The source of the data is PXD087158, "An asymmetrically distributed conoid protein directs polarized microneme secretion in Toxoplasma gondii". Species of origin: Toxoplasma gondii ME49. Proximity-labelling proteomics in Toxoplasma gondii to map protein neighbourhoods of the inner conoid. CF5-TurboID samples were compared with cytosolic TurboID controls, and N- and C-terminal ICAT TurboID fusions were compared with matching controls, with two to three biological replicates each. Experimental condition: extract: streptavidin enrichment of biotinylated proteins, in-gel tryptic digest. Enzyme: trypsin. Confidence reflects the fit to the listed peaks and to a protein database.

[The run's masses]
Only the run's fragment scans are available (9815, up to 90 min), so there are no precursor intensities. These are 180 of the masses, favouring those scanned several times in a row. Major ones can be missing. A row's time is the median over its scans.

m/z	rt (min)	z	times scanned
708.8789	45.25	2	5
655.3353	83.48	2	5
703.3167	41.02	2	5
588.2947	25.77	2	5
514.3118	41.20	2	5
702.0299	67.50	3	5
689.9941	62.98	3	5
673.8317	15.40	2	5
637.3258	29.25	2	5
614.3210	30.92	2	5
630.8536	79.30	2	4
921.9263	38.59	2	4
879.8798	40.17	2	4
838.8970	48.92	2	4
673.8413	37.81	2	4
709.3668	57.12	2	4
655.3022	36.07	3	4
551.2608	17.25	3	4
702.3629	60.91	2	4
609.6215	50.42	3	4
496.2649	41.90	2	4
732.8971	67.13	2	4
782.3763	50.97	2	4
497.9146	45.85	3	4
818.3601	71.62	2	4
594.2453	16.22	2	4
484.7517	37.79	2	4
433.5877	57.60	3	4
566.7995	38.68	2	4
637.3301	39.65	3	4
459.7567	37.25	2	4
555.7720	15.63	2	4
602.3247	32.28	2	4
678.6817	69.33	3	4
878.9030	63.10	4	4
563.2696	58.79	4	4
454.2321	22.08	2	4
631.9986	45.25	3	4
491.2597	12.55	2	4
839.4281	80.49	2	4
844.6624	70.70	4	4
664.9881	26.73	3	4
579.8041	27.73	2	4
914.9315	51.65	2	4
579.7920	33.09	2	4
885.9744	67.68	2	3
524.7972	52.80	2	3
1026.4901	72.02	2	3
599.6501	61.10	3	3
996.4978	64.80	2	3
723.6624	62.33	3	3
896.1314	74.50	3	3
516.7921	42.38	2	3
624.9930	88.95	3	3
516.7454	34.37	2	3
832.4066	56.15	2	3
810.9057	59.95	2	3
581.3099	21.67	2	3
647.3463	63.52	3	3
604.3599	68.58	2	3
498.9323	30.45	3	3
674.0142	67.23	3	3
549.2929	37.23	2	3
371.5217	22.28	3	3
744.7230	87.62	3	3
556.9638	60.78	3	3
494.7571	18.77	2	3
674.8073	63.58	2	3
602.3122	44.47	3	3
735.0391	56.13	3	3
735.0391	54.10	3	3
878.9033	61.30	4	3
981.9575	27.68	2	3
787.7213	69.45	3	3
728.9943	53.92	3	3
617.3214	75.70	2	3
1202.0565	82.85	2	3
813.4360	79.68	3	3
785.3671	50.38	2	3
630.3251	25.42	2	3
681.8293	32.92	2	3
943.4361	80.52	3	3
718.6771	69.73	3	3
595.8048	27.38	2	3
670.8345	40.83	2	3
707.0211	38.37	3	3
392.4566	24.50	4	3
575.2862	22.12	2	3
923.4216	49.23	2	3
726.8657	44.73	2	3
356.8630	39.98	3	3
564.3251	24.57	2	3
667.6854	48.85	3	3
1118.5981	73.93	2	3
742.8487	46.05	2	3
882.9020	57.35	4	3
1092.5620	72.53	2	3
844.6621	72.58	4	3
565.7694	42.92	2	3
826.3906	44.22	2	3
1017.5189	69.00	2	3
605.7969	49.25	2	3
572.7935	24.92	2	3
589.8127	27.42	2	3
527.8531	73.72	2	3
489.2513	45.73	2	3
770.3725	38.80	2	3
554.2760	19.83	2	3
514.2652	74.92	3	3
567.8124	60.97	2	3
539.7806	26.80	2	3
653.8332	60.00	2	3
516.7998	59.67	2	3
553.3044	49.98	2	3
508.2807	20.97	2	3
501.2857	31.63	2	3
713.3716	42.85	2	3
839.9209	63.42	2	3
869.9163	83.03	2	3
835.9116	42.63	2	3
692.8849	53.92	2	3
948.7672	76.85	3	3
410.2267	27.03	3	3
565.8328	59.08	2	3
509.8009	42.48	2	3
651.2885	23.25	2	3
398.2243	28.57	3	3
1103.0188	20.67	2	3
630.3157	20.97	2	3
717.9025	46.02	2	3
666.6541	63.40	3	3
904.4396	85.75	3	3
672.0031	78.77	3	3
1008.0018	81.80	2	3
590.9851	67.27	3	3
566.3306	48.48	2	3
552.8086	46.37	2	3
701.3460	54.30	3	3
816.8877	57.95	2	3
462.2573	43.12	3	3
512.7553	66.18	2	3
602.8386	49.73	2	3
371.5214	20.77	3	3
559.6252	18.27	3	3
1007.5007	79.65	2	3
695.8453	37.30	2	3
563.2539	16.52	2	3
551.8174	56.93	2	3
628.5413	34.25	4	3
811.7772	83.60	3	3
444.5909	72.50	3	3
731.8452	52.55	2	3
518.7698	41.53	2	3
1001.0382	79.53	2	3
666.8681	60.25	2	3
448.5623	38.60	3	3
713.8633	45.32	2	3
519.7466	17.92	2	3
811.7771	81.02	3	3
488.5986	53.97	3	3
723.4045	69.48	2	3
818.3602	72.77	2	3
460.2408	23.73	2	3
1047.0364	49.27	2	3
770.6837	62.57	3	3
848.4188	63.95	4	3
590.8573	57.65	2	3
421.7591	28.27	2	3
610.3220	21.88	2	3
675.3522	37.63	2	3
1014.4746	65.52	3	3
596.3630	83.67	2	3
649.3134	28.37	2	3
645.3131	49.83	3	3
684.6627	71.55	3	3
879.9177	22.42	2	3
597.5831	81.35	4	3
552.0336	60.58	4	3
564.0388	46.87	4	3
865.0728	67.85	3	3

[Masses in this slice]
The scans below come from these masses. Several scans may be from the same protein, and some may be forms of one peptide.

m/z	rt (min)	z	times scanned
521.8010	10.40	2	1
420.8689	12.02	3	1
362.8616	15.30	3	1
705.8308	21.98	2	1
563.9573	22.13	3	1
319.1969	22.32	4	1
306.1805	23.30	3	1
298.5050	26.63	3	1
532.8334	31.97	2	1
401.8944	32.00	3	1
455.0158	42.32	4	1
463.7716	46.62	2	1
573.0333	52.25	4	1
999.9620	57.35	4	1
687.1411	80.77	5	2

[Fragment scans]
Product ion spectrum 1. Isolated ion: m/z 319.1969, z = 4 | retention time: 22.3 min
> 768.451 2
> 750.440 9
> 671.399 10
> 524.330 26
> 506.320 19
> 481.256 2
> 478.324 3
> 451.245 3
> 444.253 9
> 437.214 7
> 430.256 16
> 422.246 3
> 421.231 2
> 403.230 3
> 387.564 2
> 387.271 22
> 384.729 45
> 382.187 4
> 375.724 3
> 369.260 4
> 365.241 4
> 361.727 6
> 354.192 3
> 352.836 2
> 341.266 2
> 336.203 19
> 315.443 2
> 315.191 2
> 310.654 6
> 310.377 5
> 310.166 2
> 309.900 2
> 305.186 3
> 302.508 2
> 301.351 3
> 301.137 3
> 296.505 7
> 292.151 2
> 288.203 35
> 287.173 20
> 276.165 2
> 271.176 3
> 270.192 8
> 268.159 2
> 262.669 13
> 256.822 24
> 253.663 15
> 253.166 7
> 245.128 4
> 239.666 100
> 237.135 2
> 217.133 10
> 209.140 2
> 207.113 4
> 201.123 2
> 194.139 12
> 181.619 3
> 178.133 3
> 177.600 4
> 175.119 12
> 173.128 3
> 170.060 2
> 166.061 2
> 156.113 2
Fragment matches:
- y1, 175.12
- y3++, 194.14
- VH-CO internal, 209.14
- PF-CO internal, 217.13
- VH internal, 237.14
- PF internal, 245.13
- b2-NH3, 253.17
- b4++, 253.66
- y6+++, 256.82
- y4++, 262.67
- b2, 270.19
- y2-NH3, 271.18
- y2, 288.20
- b7+++, 296.51
- y7+++, 302.51
- y5++, 336.20
- a3, 341.27
- b3, 369.26
- b6++, 375.72
- HPF internal, 382.19
- y6++, 384.73
- y3, 387.27
- y9+++, 387.56
- b7++, 444.25
- a4, 478.32
- VHPF internal, 481.26
- b4, 506.32
- y4, 524.33
- y5, 671.40
- b6, 750.44
- y6, 768.45
Best hit: IRVHPFHVLR
Est. probability: 99%
Not ruled out: -
Protein: Ribosomal protein RPL10 (RPL10, A0A125YSQ4)

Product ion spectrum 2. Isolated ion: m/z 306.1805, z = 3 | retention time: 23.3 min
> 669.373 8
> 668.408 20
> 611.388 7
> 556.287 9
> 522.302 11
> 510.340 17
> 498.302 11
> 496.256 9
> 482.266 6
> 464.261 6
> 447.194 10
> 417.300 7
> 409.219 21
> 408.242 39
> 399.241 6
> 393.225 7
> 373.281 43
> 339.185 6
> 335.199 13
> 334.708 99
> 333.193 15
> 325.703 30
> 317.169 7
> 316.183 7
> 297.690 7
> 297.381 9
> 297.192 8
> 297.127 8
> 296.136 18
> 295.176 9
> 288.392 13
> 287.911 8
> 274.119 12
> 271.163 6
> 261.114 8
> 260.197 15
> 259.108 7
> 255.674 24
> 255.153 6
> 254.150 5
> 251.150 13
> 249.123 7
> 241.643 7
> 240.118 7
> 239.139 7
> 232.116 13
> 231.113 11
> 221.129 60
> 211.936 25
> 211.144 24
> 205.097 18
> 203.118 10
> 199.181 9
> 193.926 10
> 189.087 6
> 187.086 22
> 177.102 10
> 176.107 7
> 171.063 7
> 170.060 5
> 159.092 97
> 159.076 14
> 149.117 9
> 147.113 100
Fragment matches:
- y1, 147.11
- GT internal, 159.08
- FG-CO internal, 177.10
- FG internal, 205.10
- a2, 221.13
- b2-H2O, 231.11
- b2, 249.12
- HL internal, 251.15
- y4++, 255.67
- y2, 260.20
- GTH internal, 296.14
- y5-H2O++, 297.19
- y6-H2O++, 325.70
- y6++, 334.71
- y3, 373.28
- y7-H2O++, 399.24
- y7++, 408.24
- GTHL internal, 409.22
- y4, 510.34
- y5, 611.39
- y6, 668.41
Best hit: TFGTHLLK
Est. probability: 99%
Not ruled out: -
Protein: Pantoate--beta-alanine ligase (TGME49_265870, S8EZ77)

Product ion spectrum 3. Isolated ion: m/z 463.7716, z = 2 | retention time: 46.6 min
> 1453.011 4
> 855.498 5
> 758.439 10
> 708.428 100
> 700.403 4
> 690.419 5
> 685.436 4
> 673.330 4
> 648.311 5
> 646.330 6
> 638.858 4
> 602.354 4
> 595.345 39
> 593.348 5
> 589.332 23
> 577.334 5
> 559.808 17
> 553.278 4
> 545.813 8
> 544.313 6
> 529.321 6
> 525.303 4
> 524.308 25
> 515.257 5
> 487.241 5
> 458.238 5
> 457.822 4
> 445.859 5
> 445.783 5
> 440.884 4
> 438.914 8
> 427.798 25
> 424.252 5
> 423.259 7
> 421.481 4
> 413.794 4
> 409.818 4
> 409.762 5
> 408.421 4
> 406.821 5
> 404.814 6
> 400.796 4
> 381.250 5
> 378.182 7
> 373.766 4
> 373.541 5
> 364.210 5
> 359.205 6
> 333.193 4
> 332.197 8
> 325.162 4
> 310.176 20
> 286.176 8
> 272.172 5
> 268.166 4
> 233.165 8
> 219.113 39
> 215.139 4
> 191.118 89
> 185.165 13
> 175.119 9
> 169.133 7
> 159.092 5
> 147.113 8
Fragment matches:
- y1, 147.11
- a2, 191.12
- TL internal, 215.14
- b2, 219.11
- LAT-H2O internal, 268.17
- LAT internal, 286.18
- y2, 310.18
- b3, 332.20
- y3, 423.26
- y4, 524.31
- y5-H2O, 577.33
- y5, 595.35
- y6-H2O, 690.42
- y6, 708.43
- y7, 855.50
Best hit: AFLATLYK
Est. probability: 99%
Not ruled out: -
Protein: Pantoate--beta-alanine ligase (TGME49_265870, S8EZ77)

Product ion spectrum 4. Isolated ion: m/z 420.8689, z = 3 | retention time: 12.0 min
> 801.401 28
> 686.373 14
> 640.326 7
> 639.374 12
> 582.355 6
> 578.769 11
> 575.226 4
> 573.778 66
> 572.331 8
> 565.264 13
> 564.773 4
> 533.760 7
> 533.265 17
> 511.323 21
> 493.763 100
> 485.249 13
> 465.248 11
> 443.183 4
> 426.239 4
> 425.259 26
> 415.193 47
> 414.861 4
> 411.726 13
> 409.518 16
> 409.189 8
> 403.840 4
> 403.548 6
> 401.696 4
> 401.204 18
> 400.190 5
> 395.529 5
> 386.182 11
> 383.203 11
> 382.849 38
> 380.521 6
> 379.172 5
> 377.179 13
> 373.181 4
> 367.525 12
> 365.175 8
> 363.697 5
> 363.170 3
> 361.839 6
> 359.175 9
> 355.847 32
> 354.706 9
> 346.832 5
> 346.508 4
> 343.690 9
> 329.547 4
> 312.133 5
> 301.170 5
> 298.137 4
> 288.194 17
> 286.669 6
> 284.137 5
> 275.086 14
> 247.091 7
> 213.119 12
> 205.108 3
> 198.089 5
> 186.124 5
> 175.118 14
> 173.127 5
Fragment matches:
- y1, 175.12
- GK internal, 186.12
- y4++, 286.67
- y5++, 343.69
- y6++, 401.20
- precursor-H2O+++, 414.86
- precursor-NH3+++, 415.19
- y3, 425.26
- y7++, 465.25
- y8-NH3++, 485.25
- y8++, 493.76
- y9-H2O++, 564.77
- y9-NH3++, 565.26
- y4, 572.33
- y9++, 573.78
- b5, 575.23
- y5, 686.37
- y6, 801.40
Best hit: NC(cam)GKDNFHLR
Est. probability: 99%
Not ruled out: -
Protein: Ribosomal protein RPL10 (RPL10, A0A125YSQ4)

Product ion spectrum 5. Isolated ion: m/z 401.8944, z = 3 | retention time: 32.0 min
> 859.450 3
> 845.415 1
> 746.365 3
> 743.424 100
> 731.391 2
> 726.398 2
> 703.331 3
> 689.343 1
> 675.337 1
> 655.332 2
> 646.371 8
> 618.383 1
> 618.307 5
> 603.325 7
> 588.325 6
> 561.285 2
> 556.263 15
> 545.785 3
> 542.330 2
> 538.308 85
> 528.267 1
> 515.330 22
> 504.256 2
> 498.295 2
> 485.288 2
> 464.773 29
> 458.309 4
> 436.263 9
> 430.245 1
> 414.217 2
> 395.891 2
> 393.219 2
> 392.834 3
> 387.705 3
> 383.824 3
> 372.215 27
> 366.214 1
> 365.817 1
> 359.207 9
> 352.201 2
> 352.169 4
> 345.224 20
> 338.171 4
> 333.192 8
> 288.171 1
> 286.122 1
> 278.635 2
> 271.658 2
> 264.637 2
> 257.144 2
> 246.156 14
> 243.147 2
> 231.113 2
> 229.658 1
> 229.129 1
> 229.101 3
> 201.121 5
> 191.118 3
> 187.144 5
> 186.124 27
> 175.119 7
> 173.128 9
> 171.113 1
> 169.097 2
Fragment matches:
- GL internal, 171.11
- y1, 175.12
- GK internal, 186.12
- PM internal, 229.10
- y2-NH3, 229.13
- y4++, 229.66
- y2, 246.16
- PMG internal, 286.12
- FGK internal, 333.19
- y3, 345.22
- y10+++, 359.21
- y7++, 372.22
- precursor-H2O+++, 395.89
- GKPM internal, 414.22
- FGKP internal, 430.25
- y8++, 436.26
- y4, 458.31
- y9++, 464.77
- y5, 515.33
- y10++, 538.31
- y6, 646.37
- b7, 689.34
- y7-NH3, 726.40
- y7, 743.42
- b8, 746.37
- b9, 859.45
Best hit: GAFGKPMGLVAR
Est. probability: 99%
Not ruled out: -
Protein: Ribosomal protein RPL10 (RPL10, A0A125YSQ4)

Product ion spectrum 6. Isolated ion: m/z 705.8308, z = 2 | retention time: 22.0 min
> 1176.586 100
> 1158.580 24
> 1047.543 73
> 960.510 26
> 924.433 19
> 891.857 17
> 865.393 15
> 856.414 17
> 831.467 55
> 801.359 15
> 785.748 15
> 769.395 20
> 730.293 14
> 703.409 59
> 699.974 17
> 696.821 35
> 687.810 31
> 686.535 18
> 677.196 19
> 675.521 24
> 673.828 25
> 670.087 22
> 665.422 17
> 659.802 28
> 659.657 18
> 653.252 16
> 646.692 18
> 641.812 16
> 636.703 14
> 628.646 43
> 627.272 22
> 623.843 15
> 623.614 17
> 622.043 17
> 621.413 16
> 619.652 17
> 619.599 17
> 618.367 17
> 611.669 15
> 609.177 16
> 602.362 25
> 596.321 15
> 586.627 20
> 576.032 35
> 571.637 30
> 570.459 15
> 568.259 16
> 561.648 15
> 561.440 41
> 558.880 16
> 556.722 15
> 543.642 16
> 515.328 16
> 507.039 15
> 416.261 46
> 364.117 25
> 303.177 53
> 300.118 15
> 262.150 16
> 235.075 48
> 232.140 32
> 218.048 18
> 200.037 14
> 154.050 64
Fragment matches:
- y2, 232.14
- b2, 235.08
- b3-CH4SO, 300.12
- y3, 303.18
- b3, 364.12
- y4, 416.26
- y5, 515.33
- y6, 602.36
- precursor-CH4SO++, 673.83
- precursor-H2O++, 696.82
- y7, 703.41
- y8, 831.47
- y9, 960.51
- y10, 1047.54
- y11-H2O, 1158.58
- y11, 1176.59
Best hit: SM(ox)ESEQTSVLAGR
Est. probability: 99%
Not ruled out: -
Protein: Transcription elongation factor A TFIIS (TCEA1, A0A125YM38)

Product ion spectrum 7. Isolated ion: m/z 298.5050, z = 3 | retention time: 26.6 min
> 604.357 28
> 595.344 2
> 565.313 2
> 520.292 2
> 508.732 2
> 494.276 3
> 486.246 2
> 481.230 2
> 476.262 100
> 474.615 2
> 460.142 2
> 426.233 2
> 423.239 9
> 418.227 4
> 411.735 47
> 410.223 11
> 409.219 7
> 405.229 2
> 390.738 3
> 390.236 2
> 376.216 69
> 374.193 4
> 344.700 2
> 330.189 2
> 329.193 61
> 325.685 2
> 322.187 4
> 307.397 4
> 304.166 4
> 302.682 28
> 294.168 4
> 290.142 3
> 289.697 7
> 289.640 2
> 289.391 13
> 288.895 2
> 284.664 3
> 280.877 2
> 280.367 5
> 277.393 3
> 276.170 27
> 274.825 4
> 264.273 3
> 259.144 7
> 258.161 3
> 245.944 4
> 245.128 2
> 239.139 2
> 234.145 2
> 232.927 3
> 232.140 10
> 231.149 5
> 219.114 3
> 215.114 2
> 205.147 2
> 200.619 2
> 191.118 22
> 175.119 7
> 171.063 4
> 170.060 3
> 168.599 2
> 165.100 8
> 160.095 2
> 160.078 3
Fragment matches:
- y3++, 165.10
- y1, 175.12
- AF-CO internal, 191.12
- b4-H2O++, 200.62
- y2-NH3, 215.11
- AF internal, 219.11
- y2, 232.14
- FP internal, 245.13
- y7+++, 274.83
- FK internal, 276.17
- y5-NH3++, 294.17
- y5++, 302.68
- y3, 329.19
- y6++, 376.22
- y7++, 411.74
- FKF internal, 423.24
- y4, 476.26
- AFKF internal, 494.28
- FKFP internal, 520.29
- b5, 565.31
- y5, 604.36
Best hit: AAFKFPGR
Est. probability: 99%
Not ruled out: -
Protein: Ribosomal protein RPL10 (RPL10, A0A125YSQ4)

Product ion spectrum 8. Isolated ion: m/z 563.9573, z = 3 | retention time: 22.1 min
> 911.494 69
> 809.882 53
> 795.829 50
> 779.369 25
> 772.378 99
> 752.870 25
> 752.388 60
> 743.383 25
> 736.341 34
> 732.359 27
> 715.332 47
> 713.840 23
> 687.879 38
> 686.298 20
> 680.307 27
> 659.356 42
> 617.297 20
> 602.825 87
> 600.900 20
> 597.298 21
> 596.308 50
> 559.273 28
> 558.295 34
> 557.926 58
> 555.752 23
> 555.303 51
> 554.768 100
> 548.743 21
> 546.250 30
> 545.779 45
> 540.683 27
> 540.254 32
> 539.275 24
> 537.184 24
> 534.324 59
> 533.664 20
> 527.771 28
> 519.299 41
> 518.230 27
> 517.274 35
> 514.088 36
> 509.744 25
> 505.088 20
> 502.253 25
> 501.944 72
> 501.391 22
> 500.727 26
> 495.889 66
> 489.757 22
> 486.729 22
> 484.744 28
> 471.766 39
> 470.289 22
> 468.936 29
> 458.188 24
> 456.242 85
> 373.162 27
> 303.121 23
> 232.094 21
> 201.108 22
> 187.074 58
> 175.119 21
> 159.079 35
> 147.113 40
Fragment matches:
- y1, 147.11
- a2, 159.08
- b2, 187.07
- y11++, 602.83
- y13++, 687.88
- b15++, 772.38
- b8, 779.37
- y8, 911.49
Best hit: ADEGLHGVPVDRAPEK
Est. probability: 90%
Not ruled out: -
Protein: Transcription elongation factor A TFIIS (TCEA1, A0A125YM38)

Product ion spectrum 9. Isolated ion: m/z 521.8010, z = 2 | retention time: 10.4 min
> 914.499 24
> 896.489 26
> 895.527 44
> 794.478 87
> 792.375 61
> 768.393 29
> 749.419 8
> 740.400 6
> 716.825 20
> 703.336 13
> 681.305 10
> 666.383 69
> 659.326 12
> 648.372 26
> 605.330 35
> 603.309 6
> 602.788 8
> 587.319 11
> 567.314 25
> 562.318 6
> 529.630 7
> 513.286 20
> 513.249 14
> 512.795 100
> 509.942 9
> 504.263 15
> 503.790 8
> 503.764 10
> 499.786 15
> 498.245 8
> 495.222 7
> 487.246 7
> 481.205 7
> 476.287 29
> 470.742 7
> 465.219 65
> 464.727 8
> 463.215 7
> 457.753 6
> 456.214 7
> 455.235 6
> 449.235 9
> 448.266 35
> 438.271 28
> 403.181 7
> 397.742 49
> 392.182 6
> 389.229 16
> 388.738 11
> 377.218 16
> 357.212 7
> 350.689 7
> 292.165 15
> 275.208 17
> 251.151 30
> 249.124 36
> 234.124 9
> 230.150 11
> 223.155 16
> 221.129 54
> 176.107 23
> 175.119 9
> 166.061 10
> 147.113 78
Fragment matches:
- y1, 147.11
- a2, 221.13
- TK internal, 230.15
- b2, 249.12
- y2, 275.21
- YK internal, 292.17
- KVE internal, 357.21
- b3, 377.22
- y6-H2O++, 388.74
- y6-NH3++, 389.23
- VEY internal, 392.18
- y6++, 397.74
- y3, 438.27
- y7++, 448.27
- b4, 476.29
- precursor-H2O++, 512.80
- precursor-NH3++, 513.29
- y4, 567.31
- b5-H2O, 587.32
- b5, 605.33
- y5-H2O, 648.37
- y5, 666.38
- a6, 740.40
- b6, 768.39
- y6, 794.48
- y7, 895.53
- b7, 896.49
Best hit: FTKVEYKK
Est. probability: 99%
Not ruled out: -
Protein: Ribosomal protein RPL10 (RPL10, A0A125YSQ4)

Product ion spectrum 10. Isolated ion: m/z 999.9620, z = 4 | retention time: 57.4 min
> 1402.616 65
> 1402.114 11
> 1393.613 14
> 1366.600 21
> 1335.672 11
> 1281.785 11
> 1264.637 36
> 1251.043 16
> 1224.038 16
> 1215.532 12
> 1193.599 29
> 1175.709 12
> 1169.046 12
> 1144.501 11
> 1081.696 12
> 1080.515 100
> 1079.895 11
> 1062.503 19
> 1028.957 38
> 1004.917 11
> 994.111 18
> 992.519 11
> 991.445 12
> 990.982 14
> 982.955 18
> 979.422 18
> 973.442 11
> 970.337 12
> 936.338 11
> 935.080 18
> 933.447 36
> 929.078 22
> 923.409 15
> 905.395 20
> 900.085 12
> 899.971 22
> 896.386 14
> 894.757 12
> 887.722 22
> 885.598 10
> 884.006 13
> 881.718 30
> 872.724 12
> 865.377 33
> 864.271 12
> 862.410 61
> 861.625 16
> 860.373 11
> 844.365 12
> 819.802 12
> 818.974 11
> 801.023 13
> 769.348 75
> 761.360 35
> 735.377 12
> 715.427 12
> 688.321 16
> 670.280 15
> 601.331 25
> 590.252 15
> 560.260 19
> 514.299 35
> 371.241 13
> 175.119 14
Fragment matches:
- y1, 175.12
- y4, 514.30
- y5, 601.33
- b7, 670.28
- y6, 761.36
- b8, 769.35
- y7, 862.41
- b17++, 865.38
- b27+++, 887.72
- b18-NH3++, 905.40
- y8, 933.45
- b29+++, 935.08
- b19++, 979.42
- b20++, 1028.96
- y9-H2O, 1062.50
- y9, 1080.52
- b23++, 1144.50
- y10, 1193.60
- y11, 1264.64
- y12, 1335.67
- b28++, 1366.60
- b29-NH3++, 1393.61
- b29++, 1402.11
- b29++ iso1, 1402.62
Best hit: HTDSSAAVPASSDMSERPMVSGSGTNTAAIFATC(cam)SPLER with an M+1 precursor
Est. probability: 90%
Not ruled out: -
Protein: Transcription elongation factor A TFIIS (TCEA1, A0A125YM38)

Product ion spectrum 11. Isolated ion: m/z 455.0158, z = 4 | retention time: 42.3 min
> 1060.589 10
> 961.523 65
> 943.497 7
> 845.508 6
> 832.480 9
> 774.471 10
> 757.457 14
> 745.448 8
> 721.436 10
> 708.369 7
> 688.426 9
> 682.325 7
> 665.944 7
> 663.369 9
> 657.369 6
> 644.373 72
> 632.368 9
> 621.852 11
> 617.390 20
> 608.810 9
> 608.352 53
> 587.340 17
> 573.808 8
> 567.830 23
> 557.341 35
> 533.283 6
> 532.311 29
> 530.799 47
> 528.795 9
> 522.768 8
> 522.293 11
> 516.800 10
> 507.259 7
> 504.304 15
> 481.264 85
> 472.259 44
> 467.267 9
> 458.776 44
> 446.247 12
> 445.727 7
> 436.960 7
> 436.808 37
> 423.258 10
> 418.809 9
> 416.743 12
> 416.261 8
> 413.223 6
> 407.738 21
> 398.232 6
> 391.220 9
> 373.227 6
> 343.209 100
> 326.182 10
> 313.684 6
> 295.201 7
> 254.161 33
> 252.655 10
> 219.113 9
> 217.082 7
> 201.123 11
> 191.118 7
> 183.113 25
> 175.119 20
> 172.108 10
Fragment matches:
- y3++, 172.11
- y1, 175.12
- LS-H2O internal, 183.11
- LS internal, 201.12
- SE internal, 217.08
- b4++, 252.66
- b2, 254.16
- y6-H2O++, 313.68
- y3-NH3, 326.18
- y3, 343.21
- b7++, 373.23
- b3, 391.22
- b8-H2O++, 407.74
- b8++, 416.74
- b9-H2O++, 472.26
- b9++, 481.26
- b4, 504.30
- b10++, 530.80
- y5, 557.34
- b11++, 587.34
- b5, 617.39
- b12-H2O++, 621.85
- y6, 644.37
- y13++, 657.37
- b6, 688.43
- b7, 745.45
- y7, 757.46
- b8, 832.48
- b9, 961.52
- b10, 1060.59
Best hit: RPHLIAGSEVLSTIPAR
Est. probability: 99%
Not ruled out: -
Protein: Pantoate--beta-alanine ligase (TGME49_265870, S8EZ77)

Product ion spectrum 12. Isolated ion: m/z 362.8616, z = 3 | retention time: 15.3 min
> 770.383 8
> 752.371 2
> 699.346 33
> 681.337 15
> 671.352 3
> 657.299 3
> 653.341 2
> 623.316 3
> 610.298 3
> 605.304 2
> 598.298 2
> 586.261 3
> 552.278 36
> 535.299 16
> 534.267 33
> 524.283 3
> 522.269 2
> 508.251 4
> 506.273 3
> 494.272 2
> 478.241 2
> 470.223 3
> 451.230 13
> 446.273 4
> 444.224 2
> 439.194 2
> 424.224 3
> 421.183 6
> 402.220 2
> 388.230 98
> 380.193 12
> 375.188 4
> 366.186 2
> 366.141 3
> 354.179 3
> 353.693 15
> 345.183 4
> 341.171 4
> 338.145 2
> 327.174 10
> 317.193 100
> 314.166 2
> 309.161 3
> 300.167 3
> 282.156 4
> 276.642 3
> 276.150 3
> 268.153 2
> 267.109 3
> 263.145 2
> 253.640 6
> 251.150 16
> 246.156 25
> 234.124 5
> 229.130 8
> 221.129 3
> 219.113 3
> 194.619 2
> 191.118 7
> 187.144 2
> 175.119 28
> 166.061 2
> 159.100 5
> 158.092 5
Fragment matches:
- y1-NH3, 158.09
- y3++, 159.10
- y1, 175.12
- FA-CO internal, 191.12
- y4++, 194.62
- FA internal, 219.11
- y2-NH3, 229.13
- y2, 246.16
- b2, 251.15
- HE internal, 267.11
- y5++, 268.15
- b5++, 276.64
- y3-NH3, 300.17
- y3, 317.19
- HEA internal, 338.15
- b6-H2O++, 341.17
- b3, 380.19
- y4, 388.23
- HEAT internal, 439.19
- b4, 451.23
- y9-H2O++, 478.24
- a5, 524.28
- b5-H2O, 534.27
- y5, 535.30
- b5, 552.28
- a6, 671.35
- b6-H2O, 681.34
- b6, 699.35
- b7-H2O, 752.37
- b7, 770.38
Best hit: LHEATFAAAR
Est. probability: 99%
Not ruled out: -
Protein: Polymorphic pseudokinase ROP5 (ROP5, F2YGR7)

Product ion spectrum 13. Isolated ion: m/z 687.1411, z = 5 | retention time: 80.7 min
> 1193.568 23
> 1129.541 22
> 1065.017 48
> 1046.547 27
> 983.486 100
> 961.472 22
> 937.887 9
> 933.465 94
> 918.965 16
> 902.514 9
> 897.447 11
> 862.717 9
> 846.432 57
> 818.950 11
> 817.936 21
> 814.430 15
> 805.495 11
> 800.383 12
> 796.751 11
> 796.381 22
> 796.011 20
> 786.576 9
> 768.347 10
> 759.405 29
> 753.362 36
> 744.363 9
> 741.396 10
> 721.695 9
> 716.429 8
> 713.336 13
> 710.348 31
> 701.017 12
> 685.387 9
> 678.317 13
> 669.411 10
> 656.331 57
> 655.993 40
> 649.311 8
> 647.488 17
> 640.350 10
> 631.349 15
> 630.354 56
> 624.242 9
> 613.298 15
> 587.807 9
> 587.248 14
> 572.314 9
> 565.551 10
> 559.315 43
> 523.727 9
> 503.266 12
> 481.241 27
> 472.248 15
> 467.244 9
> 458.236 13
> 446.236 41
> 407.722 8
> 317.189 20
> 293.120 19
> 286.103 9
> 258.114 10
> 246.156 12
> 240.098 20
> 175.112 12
Fragment matches:
- y2, 246.16
- y4, 446.24
- b8++, 481.24
- y5, 559.32
- y11++, 587.81
- y6, 630.35
- b18+++, 655.99
- b18+++ iso1, 656.33
- b19+++, 710.35
- b20+++, 753.36
- y7, 759.41
- b15++, 817.94
- y8, 846.43
- b17++, 918.97
- y9, 933.47
- b8, 961.47
- b18++, 983.49
- y10, 1046.55
- b19++, 1065.02
- b20++, 1129.54
- b21++, 1193.57
Best hit: KRADVDEFPGVAHLVSDEYEQISSEALEAAR
Est. probability: 99%
Not ruled out: -
Protein: Ribosomal protein RPL10 (RPL10, A0A125YSQ4)

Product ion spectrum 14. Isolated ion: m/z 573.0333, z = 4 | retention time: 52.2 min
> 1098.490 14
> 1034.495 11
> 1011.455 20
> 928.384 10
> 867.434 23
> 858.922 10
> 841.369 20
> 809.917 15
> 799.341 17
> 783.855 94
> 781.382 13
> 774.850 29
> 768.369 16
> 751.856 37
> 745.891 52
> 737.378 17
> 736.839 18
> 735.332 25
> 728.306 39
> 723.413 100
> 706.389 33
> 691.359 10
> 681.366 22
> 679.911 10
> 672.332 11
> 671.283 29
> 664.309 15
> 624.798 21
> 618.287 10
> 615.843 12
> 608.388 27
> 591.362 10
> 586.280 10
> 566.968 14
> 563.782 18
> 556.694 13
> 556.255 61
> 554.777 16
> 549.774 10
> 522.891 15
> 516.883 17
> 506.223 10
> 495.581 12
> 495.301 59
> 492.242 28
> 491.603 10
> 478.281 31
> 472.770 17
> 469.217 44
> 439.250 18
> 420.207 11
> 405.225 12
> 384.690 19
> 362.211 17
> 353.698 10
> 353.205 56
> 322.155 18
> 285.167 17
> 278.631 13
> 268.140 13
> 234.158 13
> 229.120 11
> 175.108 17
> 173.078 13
Fragment matches:
- LD internal, 229.12
- b2-NH3, 268.14
- y4++, 278.63
- b2, 285.17
- y2, 322.16
- b6-H2O++, 353.21
- b6-NH3++, 353.70
- b6++, 362.21
- y3-CH4SO, 405.23
- y3, 469.22
- b4-NH3, 478.28
- b4, 495.30
- y4, 556.26
- b5-NH3, 591.36
- b5, 608.39
- y6-CH4SO, 664.31
- y5, 671.28
- b12++, 681.37
- b6-NH3, 706.39
- b6, 723.41
- y6, 728.31
- y13++, 735.33
- b13-NH3++, 737.38
- b13++, 745.89
- y14-CH4SO++, 751.86
- y14-H2O++, 774.85
- y14++, 783.86
- y7, 799.34
- b15++, 809.92
- y15++, 841.37
- b16-NH3++, 858.92
- b16++, 867.43
- y8, 928.38
- y10-CH4SO, 1034.50
- y10, 1098.49
Best hit: QRPLLDPSFHGLEAGDSFM(ox)R
Est. probability: 99%
Not ruled out: -
Protein: Polymorphic pseudokinase ROP5 (ROP5, F2YGR7)

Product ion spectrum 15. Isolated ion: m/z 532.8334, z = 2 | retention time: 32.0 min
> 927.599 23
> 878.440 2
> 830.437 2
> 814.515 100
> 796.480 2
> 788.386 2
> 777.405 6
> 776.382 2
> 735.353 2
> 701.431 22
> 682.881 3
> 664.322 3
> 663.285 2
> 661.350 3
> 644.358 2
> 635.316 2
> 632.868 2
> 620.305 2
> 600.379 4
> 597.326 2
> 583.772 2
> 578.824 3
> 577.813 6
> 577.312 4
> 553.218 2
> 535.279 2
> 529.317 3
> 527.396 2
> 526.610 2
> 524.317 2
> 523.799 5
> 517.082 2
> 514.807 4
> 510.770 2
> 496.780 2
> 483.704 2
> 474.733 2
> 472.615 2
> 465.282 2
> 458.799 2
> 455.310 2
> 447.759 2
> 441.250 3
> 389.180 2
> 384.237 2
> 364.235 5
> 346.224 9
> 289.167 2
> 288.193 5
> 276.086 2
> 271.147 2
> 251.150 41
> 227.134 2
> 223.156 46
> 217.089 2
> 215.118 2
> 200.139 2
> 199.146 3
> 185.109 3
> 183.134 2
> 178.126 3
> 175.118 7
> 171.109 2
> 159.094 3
Fragment matches:
- y1, 175.12
- a2, 223.16
- b2, 251.15
- b3-H2O, 346.22
- b3, 364.24
- b4, 465.28
- precursor-NH3++, 524.32
- y5, 600.38
- y6, 701.43
- y7, 814.52
- y8, 927.60
Best hit: HLLTAQLIR
Est. probability: 50%
Not ruled out: HILTAQLIR, probability 50%
The I/L forms fit the peaks equally well.
Protein: Polymorphic pseudokinase ROP5 (ROP5, F2YGR7)

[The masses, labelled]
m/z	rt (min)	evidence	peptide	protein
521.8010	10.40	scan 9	FTKVEYKK	RPL10
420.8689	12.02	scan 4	NC(cam)GKDNFHLR	RPL10
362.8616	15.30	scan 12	LHEATFAAAR	ROP5
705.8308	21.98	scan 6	SM(ox)ESEQTSVLAGR	TCEA1
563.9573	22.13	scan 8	ADEGLHGVPVDRAPEK	TCEA1
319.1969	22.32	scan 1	IRVHPFHVLR	RPL10
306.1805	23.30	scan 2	TFGTHLLK	Pantoate--beta-alanine ligase (S8EZ77)
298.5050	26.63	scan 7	AAFKFPGR	RPL10
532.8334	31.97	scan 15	HLLTAQLIR (I or L uncertain)	ROP5
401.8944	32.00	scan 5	GAFGKPMGLVAR	RPL10
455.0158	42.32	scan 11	RPHLIAGSEVLSTIPAR	Pantoate--beta-alanine ligase (S8EZ77)
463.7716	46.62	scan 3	AFLATLYK	Pantoate--beta-alanine ligase (S8EZ77)
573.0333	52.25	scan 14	QRPLLDPSFHGLEAGDSFM(ox)R	ROP5
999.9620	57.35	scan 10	HTDSSAAVPASSDMSERPMVSGSGTNTAAIFATC(cam)SPLER with an M+1 precursor	TCEA1
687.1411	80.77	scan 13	KRADVDEFPGVAHLVSDEYEQISSEALEAAR	RPL10

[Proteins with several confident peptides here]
- Scans 1, 4, 5, 7, 9 and 13: 6 peptides of Ribosomal protein RPL10 (RPL10, A0A125YSQ4). These scans cover residues 39-69, 79-98, 117-128, 155-162 and 176-183 of its 221 residues.
- Scans 2, 3 and 11: 3 peptides of Pantoate--beta-alanine ligase (TGME49_265870, S8EZ77). These scans cover residues 214-230 and 722-737 of its 800 residues.
- Scans 6, 8 and 10: 3 peptides of Transcription elongation factor A TFIIS (TCEA1, A0A125YM38). These scans cover residues 19-70 and 212-227 of its 418 residues.
- Scans 12, 14 and 15: 3 peptides of Polymorphic pseudokinase ROP5 (ROP5, F2YGR7). These scans cover residues 163-182, 279-288 and 367-375 of its 549 residues.